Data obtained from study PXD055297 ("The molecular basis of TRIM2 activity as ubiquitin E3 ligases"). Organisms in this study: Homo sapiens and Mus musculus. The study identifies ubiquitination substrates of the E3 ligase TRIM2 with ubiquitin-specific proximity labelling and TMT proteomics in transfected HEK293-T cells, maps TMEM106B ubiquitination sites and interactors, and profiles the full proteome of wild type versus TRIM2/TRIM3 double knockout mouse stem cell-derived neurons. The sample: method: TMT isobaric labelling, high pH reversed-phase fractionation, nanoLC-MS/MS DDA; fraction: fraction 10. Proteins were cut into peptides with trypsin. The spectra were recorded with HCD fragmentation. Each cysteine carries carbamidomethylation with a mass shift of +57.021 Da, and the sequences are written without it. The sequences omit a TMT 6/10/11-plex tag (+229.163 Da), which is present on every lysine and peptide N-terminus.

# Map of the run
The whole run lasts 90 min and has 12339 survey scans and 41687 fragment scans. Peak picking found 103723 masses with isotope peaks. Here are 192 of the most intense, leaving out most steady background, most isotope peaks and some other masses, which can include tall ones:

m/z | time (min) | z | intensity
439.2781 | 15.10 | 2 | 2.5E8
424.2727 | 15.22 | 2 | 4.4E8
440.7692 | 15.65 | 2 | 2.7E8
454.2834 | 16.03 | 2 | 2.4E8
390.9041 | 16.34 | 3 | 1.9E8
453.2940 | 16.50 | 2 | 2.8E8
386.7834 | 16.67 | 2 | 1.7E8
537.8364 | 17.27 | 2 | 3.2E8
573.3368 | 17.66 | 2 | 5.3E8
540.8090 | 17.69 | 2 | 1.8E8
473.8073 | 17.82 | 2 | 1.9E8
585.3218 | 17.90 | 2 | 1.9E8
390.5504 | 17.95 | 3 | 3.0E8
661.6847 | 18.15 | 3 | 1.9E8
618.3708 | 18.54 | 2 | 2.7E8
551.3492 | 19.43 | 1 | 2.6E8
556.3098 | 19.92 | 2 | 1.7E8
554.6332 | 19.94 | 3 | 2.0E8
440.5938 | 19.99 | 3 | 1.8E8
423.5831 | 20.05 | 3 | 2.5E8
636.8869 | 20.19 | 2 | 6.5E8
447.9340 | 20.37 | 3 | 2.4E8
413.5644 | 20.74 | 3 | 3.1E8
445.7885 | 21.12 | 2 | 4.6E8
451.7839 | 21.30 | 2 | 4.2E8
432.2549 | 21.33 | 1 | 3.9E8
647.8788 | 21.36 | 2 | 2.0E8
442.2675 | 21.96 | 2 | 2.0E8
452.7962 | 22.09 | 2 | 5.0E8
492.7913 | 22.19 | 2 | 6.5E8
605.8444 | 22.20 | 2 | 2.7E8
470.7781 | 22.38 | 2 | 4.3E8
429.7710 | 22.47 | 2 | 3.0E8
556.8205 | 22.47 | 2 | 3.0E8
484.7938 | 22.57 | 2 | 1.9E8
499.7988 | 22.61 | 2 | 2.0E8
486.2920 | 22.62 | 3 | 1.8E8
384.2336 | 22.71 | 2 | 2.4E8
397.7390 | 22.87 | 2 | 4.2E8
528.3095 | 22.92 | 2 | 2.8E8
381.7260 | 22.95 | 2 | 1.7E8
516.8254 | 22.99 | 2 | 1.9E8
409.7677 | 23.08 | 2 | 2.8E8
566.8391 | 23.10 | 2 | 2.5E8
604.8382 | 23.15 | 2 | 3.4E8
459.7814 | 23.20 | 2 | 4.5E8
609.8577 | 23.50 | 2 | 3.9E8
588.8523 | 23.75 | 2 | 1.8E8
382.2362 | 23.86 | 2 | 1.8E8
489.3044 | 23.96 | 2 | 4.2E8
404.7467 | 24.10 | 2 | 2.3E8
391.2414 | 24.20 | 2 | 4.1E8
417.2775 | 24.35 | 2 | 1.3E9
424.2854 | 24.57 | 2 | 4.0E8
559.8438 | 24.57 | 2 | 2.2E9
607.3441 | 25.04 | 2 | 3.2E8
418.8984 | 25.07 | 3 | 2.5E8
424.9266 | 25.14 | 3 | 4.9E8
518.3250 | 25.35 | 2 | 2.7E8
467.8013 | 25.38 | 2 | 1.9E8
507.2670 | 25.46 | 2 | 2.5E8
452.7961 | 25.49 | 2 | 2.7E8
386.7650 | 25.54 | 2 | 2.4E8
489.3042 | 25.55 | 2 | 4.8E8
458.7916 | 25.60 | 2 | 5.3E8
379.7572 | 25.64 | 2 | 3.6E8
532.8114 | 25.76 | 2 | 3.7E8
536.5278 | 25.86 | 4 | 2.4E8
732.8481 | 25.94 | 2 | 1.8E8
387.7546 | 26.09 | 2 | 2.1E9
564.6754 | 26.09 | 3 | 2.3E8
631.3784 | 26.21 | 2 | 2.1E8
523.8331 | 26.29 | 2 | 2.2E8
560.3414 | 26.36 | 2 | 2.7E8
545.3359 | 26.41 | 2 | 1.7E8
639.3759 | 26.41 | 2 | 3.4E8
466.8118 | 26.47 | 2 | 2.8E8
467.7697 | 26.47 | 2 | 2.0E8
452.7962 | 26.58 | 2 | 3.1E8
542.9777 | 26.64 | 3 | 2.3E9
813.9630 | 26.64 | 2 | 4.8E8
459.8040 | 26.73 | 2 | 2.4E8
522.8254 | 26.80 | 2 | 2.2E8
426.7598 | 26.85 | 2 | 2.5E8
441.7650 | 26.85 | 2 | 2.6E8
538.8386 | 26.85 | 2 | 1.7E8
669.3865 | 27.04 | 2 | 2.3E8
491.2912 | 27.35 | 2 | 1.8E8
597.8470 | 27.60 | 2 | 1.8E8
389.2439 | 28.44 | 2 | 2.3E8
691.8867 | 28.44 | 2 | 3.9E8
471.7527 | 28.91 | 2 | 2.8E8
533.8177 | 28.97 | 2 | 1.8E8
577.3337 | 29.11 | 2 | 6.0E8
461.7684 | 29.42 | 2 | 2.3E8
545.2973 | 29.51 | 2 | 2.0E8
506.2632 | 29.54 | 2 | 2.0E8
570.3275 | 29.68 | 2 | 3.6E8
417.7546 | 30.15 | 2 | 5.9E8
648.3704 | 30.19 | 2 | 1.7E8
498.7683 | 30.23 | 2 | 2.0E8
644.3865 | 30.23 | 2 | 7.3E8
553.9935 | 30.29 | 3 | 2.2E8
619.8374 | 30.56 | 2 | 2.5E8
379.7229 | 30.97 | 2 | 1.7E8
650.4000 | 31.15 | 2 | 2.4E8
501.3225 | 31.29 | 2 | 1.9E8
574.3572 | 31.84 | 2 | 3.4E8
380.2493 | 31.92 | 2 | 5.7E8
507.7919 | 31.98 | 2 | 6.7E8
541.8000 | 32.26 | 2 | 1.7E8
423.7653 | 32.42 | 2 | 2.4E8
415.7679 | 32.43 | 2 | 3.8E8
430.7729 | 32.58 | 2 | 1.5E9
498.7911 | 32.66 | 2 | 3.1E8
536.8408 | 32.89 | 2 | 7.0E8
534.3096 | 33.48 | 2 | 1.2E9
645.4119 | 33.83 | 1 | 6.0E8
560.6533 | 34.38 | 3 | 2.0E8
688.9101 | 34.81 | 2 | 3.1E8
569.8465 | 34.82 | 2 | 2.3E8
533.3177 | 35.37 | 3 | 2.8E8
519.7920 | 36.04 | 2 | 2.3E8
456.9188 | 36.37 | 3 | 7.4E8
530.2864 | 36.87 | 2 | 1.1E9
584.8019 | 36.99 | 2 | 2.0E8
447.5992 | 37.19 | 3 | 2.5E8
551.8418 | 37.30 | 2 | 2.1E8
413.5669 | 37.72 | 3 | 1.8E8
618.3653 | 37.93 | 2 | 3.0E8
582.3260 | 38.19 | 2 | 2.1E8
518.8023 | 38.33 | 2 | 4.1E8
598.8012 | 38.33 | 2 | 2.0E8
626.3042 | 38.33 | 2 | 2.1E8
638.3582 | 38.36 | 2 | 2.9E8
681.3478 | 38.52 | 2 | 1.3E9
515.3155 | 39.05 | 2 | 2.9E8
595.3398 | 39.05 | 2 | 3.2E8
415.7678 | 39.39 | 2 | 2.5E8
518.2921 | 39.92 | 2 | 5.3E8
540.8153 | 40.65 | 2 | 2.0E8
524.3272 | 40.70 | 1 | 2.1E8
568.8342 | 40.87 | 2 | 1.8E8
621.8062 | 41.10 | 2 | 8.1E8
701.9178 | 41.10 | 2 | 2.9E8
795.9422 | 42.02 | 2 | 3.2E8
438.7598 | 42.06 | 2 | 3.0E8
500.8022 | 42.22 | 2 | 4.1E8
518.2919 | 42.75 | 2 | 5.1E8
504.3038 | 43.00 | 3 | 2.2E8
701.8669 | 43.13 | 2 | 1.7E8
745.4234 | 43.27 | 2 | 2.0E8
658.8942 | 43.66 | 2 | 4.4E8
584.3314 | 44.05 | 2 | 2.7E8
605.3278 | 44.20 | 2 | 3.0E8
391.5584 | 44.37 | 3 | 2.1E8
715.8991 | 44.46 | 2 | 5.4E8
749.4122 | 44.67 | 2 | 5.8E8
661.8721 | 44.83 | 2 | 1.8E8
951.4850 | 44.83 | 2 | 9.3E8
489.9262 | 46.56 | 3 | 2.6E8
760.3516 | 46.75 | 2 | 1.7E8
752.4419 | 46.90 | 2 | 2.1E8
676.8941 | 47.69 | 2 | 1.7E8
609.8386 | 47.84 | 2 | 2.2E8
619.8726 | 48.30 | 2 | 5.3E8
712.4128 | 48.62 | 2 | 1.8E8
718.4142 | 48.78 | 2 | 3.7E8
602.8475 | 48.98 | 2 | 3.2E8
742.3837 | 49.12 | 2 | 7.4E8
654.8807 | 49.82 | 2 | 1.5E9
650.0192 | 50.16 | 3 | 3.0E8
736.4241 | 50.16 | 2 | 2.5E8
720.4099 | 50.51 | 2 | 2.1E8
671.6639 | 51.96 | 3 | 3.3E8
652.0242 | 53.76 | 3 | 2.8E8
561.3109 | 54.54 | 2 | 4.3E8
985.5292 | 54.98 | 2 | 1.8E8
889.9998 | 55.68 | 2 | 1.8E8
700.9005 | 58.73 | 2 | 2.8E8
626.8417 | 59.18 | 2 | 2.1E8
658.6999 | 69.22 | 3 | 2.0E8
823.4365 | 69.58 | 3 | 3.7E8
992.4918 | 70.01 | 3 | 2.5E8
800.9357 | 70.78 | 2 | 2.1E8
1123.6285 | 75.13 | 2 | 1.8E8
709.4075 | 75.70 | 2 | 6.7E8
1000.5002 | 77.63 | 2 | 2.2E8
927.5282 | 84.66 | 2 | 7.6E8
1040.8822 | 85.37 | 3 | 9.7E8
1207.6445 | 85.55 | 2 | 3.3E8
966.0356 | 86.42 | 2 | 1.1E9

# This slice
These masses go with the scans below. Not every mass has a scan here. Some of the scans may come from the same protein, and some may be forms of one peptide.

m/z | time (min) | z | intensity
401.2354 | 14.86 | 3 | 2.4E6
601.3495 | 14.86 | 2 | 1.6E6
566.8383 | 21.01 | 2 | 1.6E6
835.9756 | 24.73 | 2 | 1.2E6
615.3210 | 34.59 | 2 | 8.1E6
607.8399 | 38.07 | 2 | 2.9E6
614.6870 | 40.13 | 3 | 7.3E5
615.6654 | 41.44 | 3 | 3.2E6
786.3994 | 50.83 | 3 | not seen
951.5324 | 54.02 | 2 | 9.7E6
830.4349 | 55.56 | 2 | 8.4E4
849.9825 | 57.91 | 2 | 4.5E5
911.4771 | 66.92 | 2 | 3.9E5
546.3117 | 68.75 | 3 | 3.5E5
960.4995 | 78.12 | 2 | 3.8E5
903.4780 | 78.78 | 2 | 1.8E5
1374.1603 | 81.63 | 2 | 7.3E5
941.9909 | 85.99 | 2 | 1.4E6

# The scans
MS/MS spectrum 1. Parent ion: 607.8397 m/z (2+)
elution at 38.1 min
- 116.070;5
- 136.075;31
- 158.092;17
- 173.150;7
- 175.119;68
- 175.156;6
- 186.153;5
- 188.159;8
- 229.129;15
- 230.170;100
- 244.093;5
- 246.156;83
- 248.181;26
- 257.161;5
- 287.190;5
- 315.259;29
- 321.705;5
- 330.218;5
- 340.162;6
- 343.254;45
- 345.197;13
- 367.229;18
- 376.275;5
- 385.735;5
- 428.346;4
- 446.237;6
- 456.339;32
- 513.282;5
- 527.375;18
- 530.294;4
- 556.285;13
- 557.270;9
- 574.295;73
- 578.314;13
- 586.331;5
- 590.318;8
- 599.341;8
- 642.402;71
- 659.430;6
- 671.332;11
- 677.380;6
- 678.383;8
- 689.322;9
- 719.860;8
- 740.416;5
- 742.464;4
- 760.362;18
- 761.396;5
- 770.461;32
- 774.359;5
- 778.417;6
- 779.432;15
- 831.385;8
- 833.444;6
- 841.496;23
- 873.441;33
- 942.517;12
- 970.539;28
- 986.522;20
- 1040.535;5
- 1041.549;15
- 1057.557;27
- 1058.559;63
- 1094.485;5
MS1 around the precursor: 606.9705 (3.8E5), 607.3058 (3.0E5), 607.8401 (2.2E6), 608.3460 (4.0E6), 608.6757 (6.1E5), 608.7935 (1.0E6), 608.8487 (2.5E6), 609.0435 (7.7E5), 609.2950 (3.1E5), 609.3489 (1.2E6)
Fragment annotation: 175.119 is y1 +R; 287.190 is b1 +G; 578.314 is b3 +YQ; 677.380 is b4 +V; 158.092 is y1-NH3; 257.161 is y2-NH3; 761.396 is b5-NH3; 136.075 is imm. Y; 230.170 is cleaved tag
Top hit: GYQVTYVR - 90%
Protein: Receptor-type tyrosine-protein phosphatase F (Ptprf, A2A8L5)
Probably mixed in: LLADQAEAR (2+, m/z 608.35): 246.156 is y2; 446.237 is y4; 456.339 is b2; 527.375 is b3; 574.295 is y5; 642.402 is b4; 689.322 is y6; 770.461 is b5; 841.496 is b6; 873.441 is y8; 970.539 is b7

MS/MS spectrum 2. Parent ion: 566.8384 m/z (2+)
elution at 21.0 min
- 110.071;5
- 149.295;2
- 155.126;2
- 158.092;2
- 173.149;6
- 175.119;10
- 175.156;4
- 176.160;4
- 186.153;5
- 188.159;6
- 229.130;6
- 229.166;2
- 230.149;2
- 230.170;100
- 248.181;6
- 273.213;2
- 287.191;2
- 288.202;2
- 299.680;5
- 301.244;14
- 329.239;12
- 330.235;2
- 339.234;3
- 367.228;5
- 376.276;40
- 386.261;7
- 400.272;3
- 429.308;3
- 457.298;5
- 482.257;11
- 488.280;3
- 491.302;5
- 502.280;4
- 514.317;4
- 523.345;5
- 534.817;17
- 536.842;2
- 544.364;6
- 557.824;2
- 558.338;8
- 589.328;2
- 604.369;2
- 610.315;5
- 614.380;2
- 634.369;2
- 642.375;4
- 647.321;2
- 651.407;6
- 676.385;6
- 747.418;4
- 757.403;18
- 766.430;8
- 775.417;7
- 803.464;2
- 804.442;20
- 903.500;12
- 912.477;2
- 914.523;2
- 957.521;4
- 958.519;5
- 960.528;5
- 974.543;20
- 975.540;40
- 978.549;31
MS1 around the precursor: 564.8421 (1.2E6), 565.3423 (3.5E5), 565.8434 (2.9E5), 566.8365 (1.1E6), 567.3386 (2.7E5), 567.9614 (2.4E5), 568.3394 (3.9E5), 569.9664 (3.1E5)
Fragment annotation: 376.276 is y1 +K; 491.302 is y2 +D; 676.385 is y4 +GQ; 747.418 is y5 +A; 804.442 is y6 +G; 329.239 is b1 +V; 386.261 is b2 +G; 457.298 is b3 +A; 514.317 is b4 +G; 642.375 is b5 +Q; 757.403 is b6 +D; 301.244 is a1; 429.308 is a3; 614.380 is a5; 230.170 is cleaved tag
Top hit: VGAGQDK - 99%
Protein: Transcription initiation factor TFIID subunit 3 (Taf3, Q5HZG4)

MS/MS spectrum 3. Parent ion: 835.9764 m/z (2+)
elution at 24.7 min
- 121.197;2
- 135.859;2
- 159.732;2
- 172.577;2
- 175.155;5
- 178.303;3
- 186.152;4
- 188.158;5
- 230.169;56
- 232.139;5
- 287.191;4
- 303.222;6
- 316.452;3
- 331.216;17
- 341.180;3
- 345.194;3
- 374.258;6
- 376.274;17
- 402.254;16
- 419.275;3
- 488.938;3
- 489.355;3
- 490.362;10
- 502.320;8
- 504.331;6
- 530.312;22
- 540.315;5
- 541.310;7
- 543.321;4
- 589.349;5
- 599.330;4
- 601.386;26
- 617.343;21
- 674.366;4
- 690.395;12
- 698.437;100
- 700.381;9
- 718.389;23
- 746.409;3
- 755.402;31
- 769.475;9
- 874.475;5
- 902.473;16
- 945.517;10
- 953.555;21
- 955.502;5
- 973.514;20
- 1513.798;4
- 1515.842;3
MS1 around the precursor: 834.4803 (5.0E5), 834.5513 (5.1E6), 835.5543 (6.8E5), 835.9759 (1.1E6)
Fragment annotation: 376.274 is y1 +K; 504.331 is y2 +Q; 601.386 is y3 +P; 698.437 is y4 +P; 769.475 is y5 +A; 953.555 is y7 +PS; 331.216 is b1 +T; 402.254 is b2 +A; 530.312 is b3 +Q; 617.343 is b4 +S; 718.389 is b5 +T; 902.473 is b7 +PS; 973.514 is b8 +A; 599.330 is b4-H2O; 700.381 is b5-H2O; 955.502 is b8-H2O; 303.222 is a1; 374.258 is a2; 502.320 is a3; 589.349 is a4; 690.395 is a5; 874.475 is a7; 945.517 is a8; 230.169 is cleaved tag
Top hit: TAQSTPSAPPQK - 99%
Protein: Receptor-type tyrosine-protein phosphatase F (Ptprf, A2A8L5)

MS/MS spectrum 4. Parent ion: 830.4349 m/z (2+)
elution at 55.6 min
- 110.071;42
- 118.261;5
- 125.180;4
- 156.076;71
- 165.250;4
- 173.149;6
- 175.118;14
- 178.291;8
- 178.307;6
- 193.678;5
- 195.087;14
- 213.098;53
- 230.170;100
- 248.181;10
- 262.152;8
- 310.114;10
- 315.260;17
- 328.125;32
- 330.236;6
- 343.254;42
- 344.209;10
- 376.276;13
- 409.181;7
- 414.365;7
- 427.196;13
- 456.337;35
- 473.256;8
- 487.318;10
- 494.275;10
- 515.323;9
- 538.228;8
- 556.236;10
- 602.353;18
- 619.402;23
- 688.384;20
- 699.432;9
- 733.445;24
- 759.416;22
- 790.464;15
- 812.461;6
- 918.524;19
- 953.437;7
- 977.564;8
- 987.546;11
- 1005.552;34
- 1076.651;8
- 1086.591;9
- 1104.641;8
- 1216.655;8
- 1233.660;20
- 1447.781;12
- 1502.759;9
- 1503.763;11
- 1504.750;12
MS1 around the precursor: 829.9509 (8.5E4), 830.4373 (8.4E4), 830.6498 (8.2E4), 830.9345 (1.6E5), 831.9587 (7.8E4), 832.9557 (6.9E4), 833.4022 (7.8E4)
Fragment annotation: 156.076 is y1 +H; 213.098 is y2 +G; 328.125 is y3 +D; 427.196 is y4 +V; 556.236 is y5 +E; 343.254 is b1 +I; 456.337 is b2 +L; 619.402 is b3 +Y; 733.445 is b4 +N; 790.464 is b5 +G; 918.524 is b6 +Q; 1005.552 is b7 +S; 1233.660 is b9 +VE; 1447.781 is b11 +VD; 195.087 is y2-H2O; 310.114 is y3-H2O; 409.181 is y4-H2O; 538.228 is y5-H2O; 987.546 is b7-H2O; 1216.655 is b9-NH3; 315.260 is a1; 977.564 is a7; 110.071 is imm. H; 230.170 is cleaved tag
Top hit: ILYNGQSVEVDGH - 90%
Protein: Receptor-type tyrosine-protein phosphatase F (Ptprf, A2A8L5)

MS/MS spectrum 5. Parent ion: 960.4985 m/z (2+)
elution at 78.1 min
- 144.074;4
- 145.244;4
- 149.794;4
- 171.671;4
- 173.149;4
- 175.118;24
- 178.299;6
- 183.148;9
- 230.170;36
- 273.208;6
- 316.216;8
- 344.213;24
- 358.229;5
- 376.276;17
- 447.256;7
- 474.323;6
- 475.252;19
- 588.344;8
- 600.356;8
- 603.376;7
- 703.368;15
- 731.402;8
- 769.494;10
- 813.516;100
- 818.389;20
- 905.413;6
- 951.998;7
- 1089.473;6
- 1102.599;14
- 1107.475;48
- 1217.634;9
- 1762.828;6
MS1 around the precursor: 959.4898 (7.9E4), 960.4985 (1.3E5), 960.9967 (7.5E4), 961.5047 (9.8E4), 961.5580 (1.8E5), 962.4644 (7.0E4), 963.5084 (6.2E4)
Fragment annotation: 175.118 is y1 +R; 603.376 is y5; 813.516 is y7 +PI; 1102.599 is y10 +SSD; 1217.634 is y11 +D; 344.213 is b1 +N; 475.252 is b2 +M; 588.344 is b3 +L; 703.368 is b4 +D; 818.389 is b5 +D; 905.413 is b6 +S; 1107.475 is b8 +SD; 1089.473 is b8-H2O; 316.216 is a1; 447.256 is a2; 951.998 is p-NH3++; 230.170 is cleaved tag
Top hit: NMLDDSSDPILTTIR - 99%
Protein: Glycogen [starch] synthase, muscle (Gys1, Q9Z1E4)

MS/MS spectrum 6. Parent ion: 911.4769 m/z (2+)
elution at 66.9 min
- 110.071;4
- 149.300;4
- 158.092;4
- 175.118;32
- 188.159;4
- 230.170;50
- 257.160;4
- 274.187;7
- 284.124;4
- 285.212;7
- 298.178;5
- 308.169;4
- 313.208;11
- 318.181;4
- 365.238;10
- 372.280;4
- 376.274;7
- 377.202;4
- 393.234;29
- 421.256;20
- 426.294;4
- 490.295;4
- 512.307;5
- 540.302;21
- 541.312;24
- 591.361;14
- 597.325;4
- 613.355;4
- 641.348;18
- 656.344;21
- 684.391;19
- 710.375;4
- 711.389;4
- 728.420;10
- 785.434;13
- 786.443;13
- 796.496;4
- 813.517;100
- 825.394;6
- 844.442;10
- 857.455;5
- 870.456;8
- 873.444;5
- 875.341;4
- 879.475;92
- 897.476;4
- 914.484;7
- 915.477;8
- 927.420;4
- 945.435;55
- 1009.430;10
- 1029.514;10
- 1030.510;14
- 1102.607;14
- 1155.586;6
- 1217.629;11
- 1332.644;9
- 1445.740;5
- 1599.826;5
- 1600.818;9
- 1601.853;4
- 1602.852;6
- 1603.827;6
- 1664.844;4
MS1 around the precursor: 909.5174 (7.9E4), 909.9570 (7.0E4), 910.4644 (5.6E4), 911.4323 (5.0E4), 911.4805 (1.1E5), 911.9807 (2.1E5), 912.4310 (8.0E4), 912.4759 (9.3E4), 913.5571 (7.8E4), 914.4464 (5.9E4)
Relative to scan 5, the neutral mass is about 98.04 Da lighter. Recurring here: that scan's y1, y7, y10 and y11. Shifted by that mass: scan 5's b2 to 377.202 (b1 here), b3 to 490.295 (b2 here), b8 to 1009.430 (b7 here).
Fragment annotation: 175.118 is y1 +R; 813.517 is y7; 1102.607 is y10 +SSD; 1217.629 is y11 +D; 1445.740 is y13 +LD; 377.202 is b1 +M[+15.9949]; 490.295 is b2 +L; 1009.430 is b7; 1332.644 is b10 +PIL; 158.092 is y1-NH3; 796.496 is y7-NH3; 541.312 is b3-CH4SO; 656.344 is b4-CH4SO; 945.435 is b7-CH4SO; 879.475 is p-CH4SO++; 230.170 is cleaved tag
Top hit: M[+15.9949]LDDSSDPILTTIR - 99%
Protein: Glycogen [starch] synthase, muscle (Gys1, Q9Z1E4)

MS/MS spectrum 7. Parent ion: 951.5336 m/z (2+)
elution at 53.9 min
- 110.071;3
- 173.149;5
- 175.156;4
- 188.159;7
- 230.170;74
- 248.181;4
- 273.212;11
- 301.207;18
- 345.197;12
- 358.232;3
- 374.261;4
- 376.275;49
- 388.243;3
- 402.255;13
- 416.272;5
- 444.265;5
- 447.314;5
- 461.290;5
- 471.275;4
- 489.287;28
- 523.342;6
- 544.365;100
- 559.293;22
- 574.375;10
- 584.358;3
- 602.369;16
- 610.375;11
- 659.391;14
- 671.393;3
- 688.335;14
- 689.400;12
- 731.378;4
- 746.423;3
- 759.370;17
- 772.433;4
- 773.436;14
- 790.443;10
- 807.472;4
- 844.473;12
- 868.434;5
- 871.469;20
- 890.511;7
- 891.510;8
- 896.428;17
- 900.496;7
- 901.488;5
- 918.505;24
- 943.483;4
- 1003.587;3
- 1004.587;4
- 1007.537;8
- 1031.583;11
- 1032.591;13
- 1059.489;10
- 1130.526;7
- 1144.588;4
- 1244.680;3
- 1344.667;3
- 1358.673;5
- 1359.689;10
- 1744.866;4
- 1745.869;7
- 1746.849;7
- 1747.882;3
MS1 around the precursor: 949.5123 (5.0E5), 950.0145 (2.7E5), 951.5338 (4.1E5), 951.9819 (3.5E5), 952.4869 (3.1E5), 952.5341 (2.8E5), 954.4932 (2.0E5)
Fragment annotation: 376.275 is y1 +K; 447.314 is y2 +A; 544.365 is y3 +P; 659.391 is y4 +D; 871.469 is y6 +PD; 301.207 is b1 +A; 402.255 is b2 +T; 489.287 is b3 +S; 602.369 is b4 +I; 689.400 is b5 +S; 790.443 is b6 +T; 918.505 is b7 +Q; 1031.583 is b8 +L; 471.275 is b3-H2O; 584.358 is b4-H2O; 671.393 is b5-H2O; 772.433 is b6-H2O; 900.496 is b7-H2O; 901.488 is b7-NH3; 273.212 is a1; 374.261 is a2; 461.290 is a3; 574.375 is a4; 890.511 is a7; 230.170 is cleaved tag; 891.510 is a7 13C; 1032.591 is b8 13C
Top hit: ATSISTQLPDDPAK - 99%
Protein: Dynactin subunit 4 (Dctn4, Q8CBY8)
Probably mixed in: DVDEAHYAYSFK (2+, m/z 951.98): 444.265 is b2; 523.342 is y2; 559.293 is b3; 610.375 is y3; 688.335 is b4; 759.370 is b5; 773.436 is y4; 844.473 is y5; 896.428 is b6; 1007.537 is y6; 1059.489 is b7; 1130.526 is b8; 1144.588 is y7; 1344.667 is y9

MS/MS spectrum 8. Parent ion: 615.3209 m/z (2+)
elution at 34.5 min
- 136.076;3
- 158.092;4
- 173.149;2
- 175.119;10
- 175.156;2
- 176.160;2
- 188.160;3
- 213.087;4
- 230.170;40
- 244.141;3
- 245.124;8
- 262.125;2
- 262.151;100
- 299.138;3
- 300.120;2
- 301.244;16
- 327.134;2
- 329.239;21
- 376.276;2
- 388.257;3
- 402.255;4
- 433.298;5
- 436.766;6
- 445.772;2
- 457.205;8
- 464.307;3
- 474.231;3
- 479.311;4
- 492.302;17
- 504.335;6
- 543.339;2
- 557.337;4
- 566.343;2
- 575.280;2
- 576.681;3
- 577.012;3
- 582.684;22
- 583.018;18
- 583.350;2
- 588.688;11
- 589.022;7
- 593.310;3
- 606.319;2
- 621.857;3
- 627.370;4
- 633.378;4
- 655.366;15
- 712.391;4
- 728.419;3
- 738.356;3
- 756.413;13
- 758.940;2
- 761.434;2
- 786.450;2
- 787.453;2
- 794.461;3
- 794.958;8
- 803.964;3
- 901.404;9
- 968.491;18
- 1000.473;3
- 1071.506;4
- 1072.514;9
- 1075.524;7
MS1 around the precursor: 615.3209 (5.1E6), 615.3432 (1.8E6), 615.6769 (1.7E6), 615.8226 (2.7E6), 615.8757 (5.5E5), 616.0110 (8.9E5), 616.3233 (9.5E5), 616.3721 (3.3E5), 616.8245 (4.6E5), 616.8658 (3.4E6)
Fragment annotation: 175.119 is y1 +R; 262.151 is y2 +S; 474.231 is y4 +PD; 575.280 is y5 +T; 901.404 is y7 +YY; 329.239 is b1 +V; 492.302 is b2 +Y; 655.366 is b3 +Y; 756.413 is b4 +T; 968.491 is b6 +PD; 158.092 is y1-NH3; 244.141 is y2-H2O; 245.124 is y2-NH3; 457.205 is y4-NH3; 301.244 is a1; 464.307 is a2; 627.370 is a3; 728.419 is a4; 606.319 is p-H2O++; 213.087 is PD internal; 299.138 is YY-CO internal; 300.120 is PDS internal; 327.134 is YY internal; 136.076 is imm. Y; 230.170 is cleaved tag
Top hit: VYYTPDSR - 99%
Protein: Receptor-type tyrosine-protein phosphatase F (Ptprf, A2A8L5)

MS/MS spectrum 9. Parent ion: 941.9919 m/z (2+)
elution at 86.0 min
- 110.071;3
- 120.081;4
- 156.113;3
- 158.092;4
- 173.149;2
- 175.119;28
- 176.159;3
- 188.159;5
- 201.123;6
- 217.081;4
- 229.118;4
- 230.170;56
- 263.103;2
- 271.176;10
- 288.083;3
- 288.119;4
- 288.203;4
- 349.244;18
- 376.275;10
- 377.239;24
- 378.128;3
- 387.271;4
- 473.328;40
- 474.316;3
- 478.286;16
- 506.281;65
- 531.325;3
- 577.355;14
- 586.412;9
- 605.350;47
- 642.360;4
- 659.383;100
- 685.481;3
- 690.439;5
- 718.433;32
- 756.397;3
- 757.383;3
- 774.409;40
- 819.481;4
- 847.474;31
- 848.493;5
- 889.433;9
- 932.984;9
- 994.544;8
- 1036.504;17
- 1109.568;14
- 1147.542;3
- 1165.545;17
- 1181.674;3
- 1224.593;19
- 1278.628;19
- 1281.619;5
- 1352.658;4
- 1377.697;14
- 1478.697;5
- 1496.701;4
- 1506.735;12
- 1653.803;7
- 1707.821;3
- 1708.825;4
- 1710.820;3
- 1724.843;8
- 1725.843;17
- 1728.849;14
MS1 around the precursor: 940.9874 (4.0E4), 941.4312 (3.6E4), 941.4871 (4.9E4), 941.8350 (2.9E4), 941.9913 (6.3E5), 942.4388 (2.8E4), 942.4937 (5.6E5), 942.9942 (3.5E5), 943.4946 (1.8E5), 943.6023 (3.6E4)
Fragment annotation: 175.119 is y1 +R; 288.203 is y2 +L; 387.271 is y3 +V; 531.325 is y5 +GS; 659.383 is y7 +GA; 774.409 is y8 +D; 889.433 is y9 +D; 1036.504 is y10 +F; 1165.545 is y11 +E; 1278.628 is y12 +I; 1377.697 is y13 +V; 1506.735 is y14 +E; 377.239 is b1 +F; 506.281 is b2 +E; 605.350 is b3 +V; 718.433 is b4 +I; 847.474 is b5 +E; 994.544 is b6 +F; 1109.568 is b7 +D; 1224.593 is b8 +D; 1281.619 is b9 +G; 1352.658 is b10 +A; 1496.701 is b12 +GS; 158.092 is y1-NH3; 271.176 is y2-NH3; 642.360 is y7-NH3; 756.397 is y8-H2O; 757.383 is y8-NH3; 1147.542 is y11-H2O; 1478.697 is b12-H2O; 349.244 is a1; 478.286 is a2; 577.355 is a3; 690.439 is a4; 819.481 is a5; 932.984 is p-H2O++; 201.123 is EV-CO internal; 229.118 is EV internal; 263.103 is FD internal; 288.083 is DDG internal; 378.128 is FDD internal; 120.081 is imm. F; 230.170 is cleaved tag
Top hit: FEVIEFDDGAGSVLR - 99%
Protein: Receptor-type tyrosine-protein phosphatase F (Ptprf, A2A8L5)

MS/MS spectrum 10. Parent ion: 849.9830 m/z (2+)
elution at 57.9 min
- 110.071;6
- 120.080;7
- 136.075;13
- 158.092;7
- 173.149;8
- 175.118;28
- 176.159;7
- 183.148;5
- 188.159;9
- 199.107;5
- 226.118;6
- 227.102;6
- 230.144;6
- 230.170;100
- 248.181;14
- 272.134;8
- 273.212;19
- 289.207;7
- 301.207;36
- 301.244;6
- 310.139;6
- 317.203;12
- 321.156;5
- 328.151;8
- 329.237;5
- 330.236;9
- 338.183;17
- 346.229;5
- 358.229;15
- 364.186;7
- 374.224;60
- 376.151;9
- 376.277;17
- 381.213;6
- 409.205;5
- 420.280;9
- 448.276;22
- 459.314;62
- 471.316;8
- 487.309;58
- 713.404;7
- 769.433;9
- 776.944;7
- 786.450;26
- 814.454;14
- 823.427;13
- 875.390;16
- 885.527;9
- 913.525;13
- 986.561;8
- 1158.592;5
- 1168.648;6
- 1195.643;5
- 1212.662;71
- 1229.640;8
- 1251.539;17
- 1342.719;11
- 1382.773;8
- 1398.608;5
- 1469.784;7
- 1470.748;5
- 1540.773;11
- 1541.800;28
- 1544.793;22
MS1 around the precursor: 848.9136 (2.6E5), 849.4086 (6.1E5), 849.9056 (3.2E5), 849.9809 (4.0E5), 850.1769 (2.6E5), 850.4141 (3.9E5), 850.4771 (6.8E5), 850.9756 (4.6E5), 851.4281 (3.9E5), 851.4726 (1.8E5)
Fragment annotation: 175.118 is y1 +R; 786.450 is y7; 885.527 is y8 +V; 986.561 is y9 +T; 1212.662 is y11 +PE; 1382.773 is y13 +GI; 317.203 is b1 +S; 374.224 is b2 +G; 487.309 is b3 +I; 713.404 is b5 +PE; 814.454 is b6 +T; 913.525 is b7 +V; 158.092 is y1-NH3; 272.134 is y2-NH3; 769.433 is y7-NH3; 1195.643 is y11-NH3; 289.207 is a1; 346.229 is a2; 459.314 is a3; 199.107 is PE-CO internal; 227.102 is PE internal; 310.139 is PET-H2O internal; 328.151 is PET internal; 230.170 is cleaved tag
Top hit: SGIPETVPLSTVNR - 99%
Protein: 3-ketoacyl-CoA thiolase A, peroxisomal (Acaa1a, Q921H8) (or a close relative)

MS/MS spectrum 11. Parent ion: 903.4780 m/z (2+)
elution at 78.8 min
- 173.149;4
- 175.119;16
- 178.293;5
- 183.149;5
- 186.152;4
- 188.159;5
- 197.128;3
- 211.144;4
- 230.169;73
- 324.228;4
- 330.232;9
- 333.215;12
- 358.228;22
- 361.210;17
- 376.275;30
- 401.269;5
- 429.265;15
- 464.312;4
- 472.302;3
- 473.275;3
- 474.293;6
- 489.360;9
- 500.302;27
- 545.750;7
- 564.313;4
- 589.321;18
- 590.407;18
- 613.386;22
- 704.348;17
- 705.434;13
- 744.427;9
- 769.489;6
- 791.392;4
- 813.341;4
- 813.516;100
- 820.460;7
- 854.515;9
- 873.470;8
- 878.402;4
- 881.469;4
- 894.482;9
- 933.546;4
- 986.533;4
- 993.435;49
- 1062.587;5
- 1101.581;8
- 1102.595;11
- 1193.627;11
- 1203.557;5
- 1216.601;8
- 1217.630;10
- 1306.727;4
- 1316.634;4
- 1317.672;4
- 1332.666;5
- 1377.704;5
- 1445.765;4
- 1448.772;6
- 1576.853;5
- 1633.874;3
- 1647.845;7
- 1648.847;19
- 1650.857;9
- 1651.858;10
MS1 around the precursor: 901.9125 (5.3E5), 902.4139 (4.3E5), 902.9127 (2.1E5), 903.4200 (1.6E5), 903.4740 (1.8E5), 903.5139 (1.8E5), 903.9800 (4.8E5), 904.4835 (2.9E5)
Against scan 6, this peptide measures about 16.00 Da lighter. Shared peaks include scan 6's y1, y7, y10, y11 and y13. Shifted by that mass: that scan's b1 to 361.210, b2 to 474.293, b7 to 993.435.
Fragment annotation: 175.119 is y1 +R; 813.516 is y7; 1102.595 is y10 +SSD; 1217.630 is y11 +D; 1332.666 is y12 +D; 1445.765 is y13 +L; 361.210 is b1 +M; 474.293 is b2 +L; 589.321 is b3 +D; 704.348 is b4 +D; 791.392 is b5 +S; 878.402 is b6 +S; 993.435 is b7 +D; 1203.557 is b9 +PI; 473.275 is y4-NH3; 333.215 is a1; 894.482 is p-H2O++; 324.228 is PIL internal; 230.169 is cleaved tag
Top hit: MLDDSSDPILTTIR - 99%
Protein: Glycogen [starch] synthase, muscle (Gys1, Q9Z1E4)

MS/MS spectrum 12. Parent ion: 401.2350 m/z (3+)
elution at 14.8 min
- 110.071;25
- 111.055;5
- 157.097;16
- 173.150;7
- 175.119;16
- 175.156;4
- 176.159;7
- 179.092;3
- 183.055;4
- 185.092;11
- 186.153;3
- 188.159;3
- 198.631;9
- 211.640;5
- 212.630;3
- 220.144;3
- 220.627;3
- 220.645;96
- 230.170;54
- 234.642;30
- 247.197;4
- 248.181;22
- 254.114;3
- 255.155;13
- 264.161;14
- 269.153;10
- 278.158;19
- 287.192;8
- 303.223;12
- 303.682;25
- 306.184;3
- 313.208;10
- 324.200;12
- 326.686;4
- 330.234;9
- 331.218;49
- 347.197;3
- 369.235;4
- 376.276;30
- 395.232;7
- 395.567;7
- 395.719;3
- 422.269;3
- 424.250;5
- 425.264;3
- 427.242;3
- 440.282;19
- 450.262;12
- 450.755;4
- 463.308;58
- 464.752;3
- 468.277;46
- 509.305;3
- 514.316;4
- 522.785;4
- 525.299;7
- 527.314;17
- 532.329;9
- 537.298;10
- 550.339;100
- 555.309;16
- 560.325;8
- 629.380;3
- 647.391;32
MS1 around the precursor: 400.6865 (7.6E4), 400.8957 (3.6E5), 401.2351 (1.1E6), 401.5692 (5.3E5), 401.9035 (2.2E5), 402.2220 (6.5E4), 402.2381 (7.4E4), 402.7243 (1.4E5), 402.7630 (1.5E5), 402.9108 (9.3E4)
Fragment annotation: 376.276 is y1 +K; 463.308 is y2 +S; 550.339 is y3 +S; 647.391 is y4 +P; 324.200 is y4++; 331.218 is b1 +T; 468.277 is b2 +H; 234.642 is b2++; 555.309 is b3 +S; 278.158 is b3++; 326.686 is b4++ +P; 532.329 is y3-H2O; 629.380 is y4-H2O; 427.242 is y6-H2O++; 450.262 is b2-H2O; 537.298 is b3-H2O; 269.153 is b3-H2O++; 303.223 is a1; 440.282 is a2; 527.314 is a3; 395.232 is p-H2O+++; 157.097 is SP-CO internal; 185.092 is SP internal; 110.071 is imm. H; 230.170 is cleaved tag; 395.567 is p-H2O+++ 13C
Top hit: THSPSSK - 99%
Protein: Receptor-type tyrosine-protein phosphatase F (Ptprf, A2A8L5)

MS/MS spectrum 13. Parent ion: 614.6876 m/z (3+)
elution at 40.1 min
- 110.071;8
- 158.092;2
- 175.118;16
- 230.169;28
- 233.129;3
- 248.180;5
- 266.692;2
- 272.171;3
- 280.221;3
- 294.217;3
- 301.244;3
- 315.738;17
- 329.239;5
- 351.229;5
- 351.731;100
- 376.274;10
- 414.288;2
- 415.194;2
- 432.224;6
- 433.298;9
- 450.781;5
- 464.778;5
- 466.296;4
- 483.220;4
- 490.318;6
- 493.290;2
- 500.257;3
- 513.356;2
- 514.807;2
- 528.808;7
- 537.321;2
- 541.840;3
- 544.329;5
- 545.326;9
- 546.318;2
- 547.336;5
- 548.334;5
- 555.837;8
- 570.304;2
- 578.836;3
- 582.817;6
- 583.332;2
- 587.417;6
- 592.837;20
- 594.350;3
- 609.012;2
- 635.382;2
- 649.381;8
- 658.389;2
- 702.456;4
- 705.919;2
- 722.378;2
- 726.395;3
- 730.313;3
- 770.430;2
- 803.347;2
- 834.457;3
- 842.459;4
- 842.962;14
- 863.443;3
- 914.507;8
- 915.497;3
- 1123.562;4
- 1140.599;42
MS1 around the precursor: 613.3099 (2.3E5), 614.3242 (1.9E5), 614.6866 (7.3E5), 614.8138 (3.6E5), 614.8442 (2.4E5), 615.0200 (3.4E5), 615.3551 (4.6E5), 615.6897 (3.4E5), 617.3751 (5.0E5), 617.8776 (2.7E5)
Fragment annotation: 175.118 is y1 +R; 432.224 is y3 +QE; 658.389 is y5 +IL; 914.507 is y8 +GAQ; 1140.599 is y10 +PE; 294.217 is b1++ +K; 702.456 is b2 +D; 351.731 is b2++; 464.778 is b4++ +PE; 493.290 is b5++ +G; 528.808 is b6++ +A; 592.837 is b7++ +Q; 649.381 is b8++ +I; 705.919 is b9++ +L; 158.092 is y1-NH3; 415.194 is y3-NH3; 1123.562 is y10-NH3; 609.012 is p-NH3+++; 483.220 is PEGAQ internal; 230.169 is cleaved tag
Top hit: KDPEGAQILQER - 99%
Protein: Ubiquinone biosynthesis protein COQ4 homolog, mitochondrial (Coq4, Q8BGB8)

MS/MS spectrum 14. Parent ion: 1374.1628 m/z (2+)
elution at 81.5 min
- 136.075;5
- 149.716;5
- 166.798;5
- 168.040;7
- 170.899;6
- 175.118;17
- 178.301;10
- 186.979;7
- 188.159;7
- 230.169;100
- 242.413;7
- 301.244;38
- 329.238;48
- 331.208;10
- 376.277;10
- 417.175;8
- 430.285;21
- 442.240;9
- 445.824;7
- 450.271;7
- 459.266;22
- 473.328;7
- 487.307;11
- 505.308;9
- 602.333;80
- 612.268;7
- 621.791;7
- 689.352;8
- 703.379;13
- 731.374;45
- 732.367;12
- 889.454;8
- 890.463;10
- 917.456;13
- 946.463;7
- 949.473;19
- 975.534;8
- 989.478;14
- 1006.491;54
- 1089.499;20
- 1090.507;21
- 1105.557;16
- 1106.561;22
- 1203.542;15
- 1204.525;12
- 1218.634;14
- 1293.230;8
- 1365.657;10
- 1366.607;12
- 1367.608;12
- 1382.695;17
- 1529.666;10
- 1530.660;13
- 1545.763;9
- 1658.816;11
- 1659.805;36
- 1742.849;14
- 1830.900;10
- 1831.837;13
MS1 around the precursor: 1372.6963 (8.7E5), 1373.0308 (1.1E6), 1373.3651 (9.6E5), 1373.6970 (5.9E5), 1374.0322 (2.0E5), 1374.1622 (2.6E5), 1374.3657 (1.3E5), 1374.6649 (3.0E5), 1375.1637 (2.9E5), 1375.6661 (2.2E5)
Fragment annotation: 175.118 is y1 +R; 331.208 is y3 +GV; 459.266 is y4 +Q; 689.352 is y6 +TE; 949.473 is y8 +PY; 1006.491 is y9 +G; 1105.557 is y10 +V; 1218.634 is y11 +L; 1658.816 is y14 +NYY; 329.238 is b1 +V; 430.285 is b2 +T; 487.307 is b3 +G; 602.333 is b4 +D; 731.374 is b5 +E; 917.456 is b6 +W; 1089.499 is b8 +GD; 1203.542 is b9 +N; 1366.607 is b10 +Y; 1529.666 is b11 +Y; 442.240 is y4-NH3; 989.478 is y9-NH3; 301.244 is a1; 703.379 is a5; 889.454 is a6; 1365.657 is p-NH3++; 136.075 is imm. Y; 230.169 is cleaved tag; 1090.507 is b8 13C; 1106.561 is y10 13C; 1367.608 is b10 13C; 1530.660 is b11 13C
Top hit: VTGDEWGDNYYLVGPYTEQGVR - 99%
Protein: Glycogen [starch] synthase, muscle (Gys1, Q9Z1E4)

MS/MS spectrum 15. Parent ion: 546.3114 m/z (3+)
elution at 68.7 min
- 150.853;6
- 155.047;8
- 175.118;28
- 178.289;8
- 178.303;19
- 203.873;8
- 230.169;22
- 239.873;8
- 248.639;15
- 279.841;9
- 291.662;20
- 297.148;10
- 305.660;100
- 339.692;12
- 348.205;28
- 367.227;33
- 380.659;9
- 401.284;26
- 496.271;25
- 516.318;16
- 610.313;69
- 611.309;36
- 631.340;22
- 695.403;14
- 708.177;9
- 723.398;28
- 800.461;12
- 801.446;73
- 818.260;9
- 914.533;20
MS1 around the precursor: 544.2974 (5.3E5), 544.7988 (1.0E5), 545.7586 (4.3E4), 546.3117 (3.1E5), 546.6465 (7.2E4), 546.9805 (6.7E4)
Fragment annotation: 175.118 is y1 +R; 401.284 is y3 +II; 516.318 is y4 +D; 631.340 is y5 +N[+0.9840]; 801.446 is y7 +GI; 914.533 is y8 +I; 367.227 is b1 +H; 496.271 is b2 +E; 248.639 is b2++; 610.313 is b3 +N; 305.660 is b3++; 723.398 is b4 +I; 297.148 is b3-NH3++; 695.403 is a4; 230.169 is cleaved tag
Top hit: HENIIGIN[+0.9840]DIIR - 99%
Protein: Mitogen-activated protein kinase 1 (Mapk1, P63085)

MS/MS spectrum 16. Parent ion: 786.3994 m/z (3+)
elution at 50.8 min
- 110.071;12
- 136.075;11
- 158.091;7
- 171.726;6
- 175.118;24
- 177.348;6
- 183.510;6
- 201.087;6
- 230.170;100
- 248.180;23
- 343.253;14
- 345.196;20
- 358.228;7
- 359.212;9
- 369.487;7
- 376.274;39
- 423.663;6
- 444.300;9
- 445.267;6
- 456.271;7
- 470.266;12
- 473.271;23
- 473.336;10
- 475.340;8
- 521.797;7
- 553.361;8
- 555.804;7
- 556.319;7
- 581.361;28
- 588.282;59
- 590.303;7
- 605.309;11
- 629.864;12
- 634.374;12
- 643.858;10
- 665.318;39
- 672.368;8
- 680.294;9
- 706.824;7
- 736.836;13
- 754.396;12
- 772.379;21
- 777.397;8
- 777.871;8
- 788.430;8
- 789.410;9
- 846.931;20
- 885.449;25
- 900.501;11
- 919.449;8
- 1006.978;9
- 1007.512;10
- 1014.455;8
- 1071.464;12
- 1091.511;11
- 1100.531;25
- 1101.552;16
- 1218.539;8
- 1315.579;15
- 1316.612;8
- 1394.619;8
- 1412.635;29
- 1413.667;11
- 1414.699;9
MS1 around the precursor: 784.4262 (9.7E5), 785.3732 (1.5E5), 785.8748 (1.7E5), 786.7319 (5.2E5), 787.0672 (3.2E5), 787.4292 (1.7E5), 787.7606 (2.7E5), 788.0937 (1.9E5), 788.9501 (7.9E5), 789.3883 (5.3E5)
Fragment annotation: 175.118 is y1 +R; 665.318 is y7; 1071.464 is y11; 1218.539 is y12 +F; 1315.579 is y13 +P; 1412.635 is y14 +P; 706.824 is y14++; 885.449 is y15++ +K; 345.196 is b1 +D; 588.282 is b3 +QD; 473.271 is b4++ +K; 521.797 is b5++ +P; 643.858 is b7++ +PF; 672.368 is b8++ +G; 789.410 is b10++ +SF; 846.931 is b11++ +D; 158.091 is y1-NH3; 1394.619 is y14-H2O; 230.170 is cleaved tag
Top hit: DQDKPPFGSFDSGASTSR - 99%
Protein: Nucleoporin NUP42 (Nup42, Q8CIC2)

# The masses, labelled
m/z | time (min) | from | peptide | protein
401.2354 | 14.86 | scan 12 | THSPSSK | Ptprf
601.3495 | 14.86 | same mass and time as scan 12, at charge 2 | THSPSSK | Ptprf
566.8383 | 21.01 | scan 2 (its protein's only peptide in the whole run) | VGAGQDK | Taf3 (rests on one peptide)
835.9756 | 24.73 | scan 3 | TAQSTPSAPPQK | Ptprf
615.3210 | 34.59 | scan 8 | VYYTPDSR | Ptprf
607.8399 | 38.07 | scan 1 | GYQVTYVR | Ptprf
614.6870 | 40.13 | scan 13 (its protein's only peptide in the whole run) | KDPEGAQILQER | Coq4 (rests on one peptide)
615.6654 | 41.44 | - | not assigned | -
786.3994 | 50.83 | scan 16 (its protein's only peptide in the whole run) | DQDKPPFGSFDSGASTSR | Nup42 (rests on one peptide)
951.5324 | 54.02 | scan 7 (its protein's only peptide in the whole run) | ATSISTQLPDDPAK | Dctn4 (rests on one peptide)
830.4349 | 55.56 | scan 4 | ILYNGQSVEVDGH | Ptprf
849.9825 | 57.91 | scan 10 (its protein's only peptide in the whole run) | SGIPETVPLSTVNR | Acaa1a (or a close relative) (rests on one peptide)
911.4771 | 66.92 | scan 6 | M[+15.9949]LDDSSDPILTTIR | Gys1
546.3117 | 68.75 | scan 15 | HENIIGIN[+0.9840]DIIR | Mapk1
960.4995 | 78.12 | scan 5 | NMLDDSSDPILTTIR | Gys1
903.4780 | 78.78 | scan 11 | MLDDSSDPILTTIR | Gys1
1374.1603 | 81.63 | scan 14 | VTGDEWGDNYYLVGPYTEQGVR | Gys1
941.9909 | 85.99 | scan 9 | FEVIEFDDGAGSVLR | Ptprf

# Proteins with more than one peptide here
- Scans 1, 3, 4, 8, 9 and 12: 6 peptides of Receptor-type tyrosine-protein phosphatase F (Ptprf, A2A8L5). These scans cover residues 78-92, 449-456, 601-612, 743-750, 1037-1049 and 1280-1286 of its 1898 residues.
- Scans 5, 6, 11 and 14: 3 peptides of Glycogen [starch] synthase, muscle (Gys1, Q9Z1E4). These scans cover residues 53-74 and 447-461 of its 738 residues.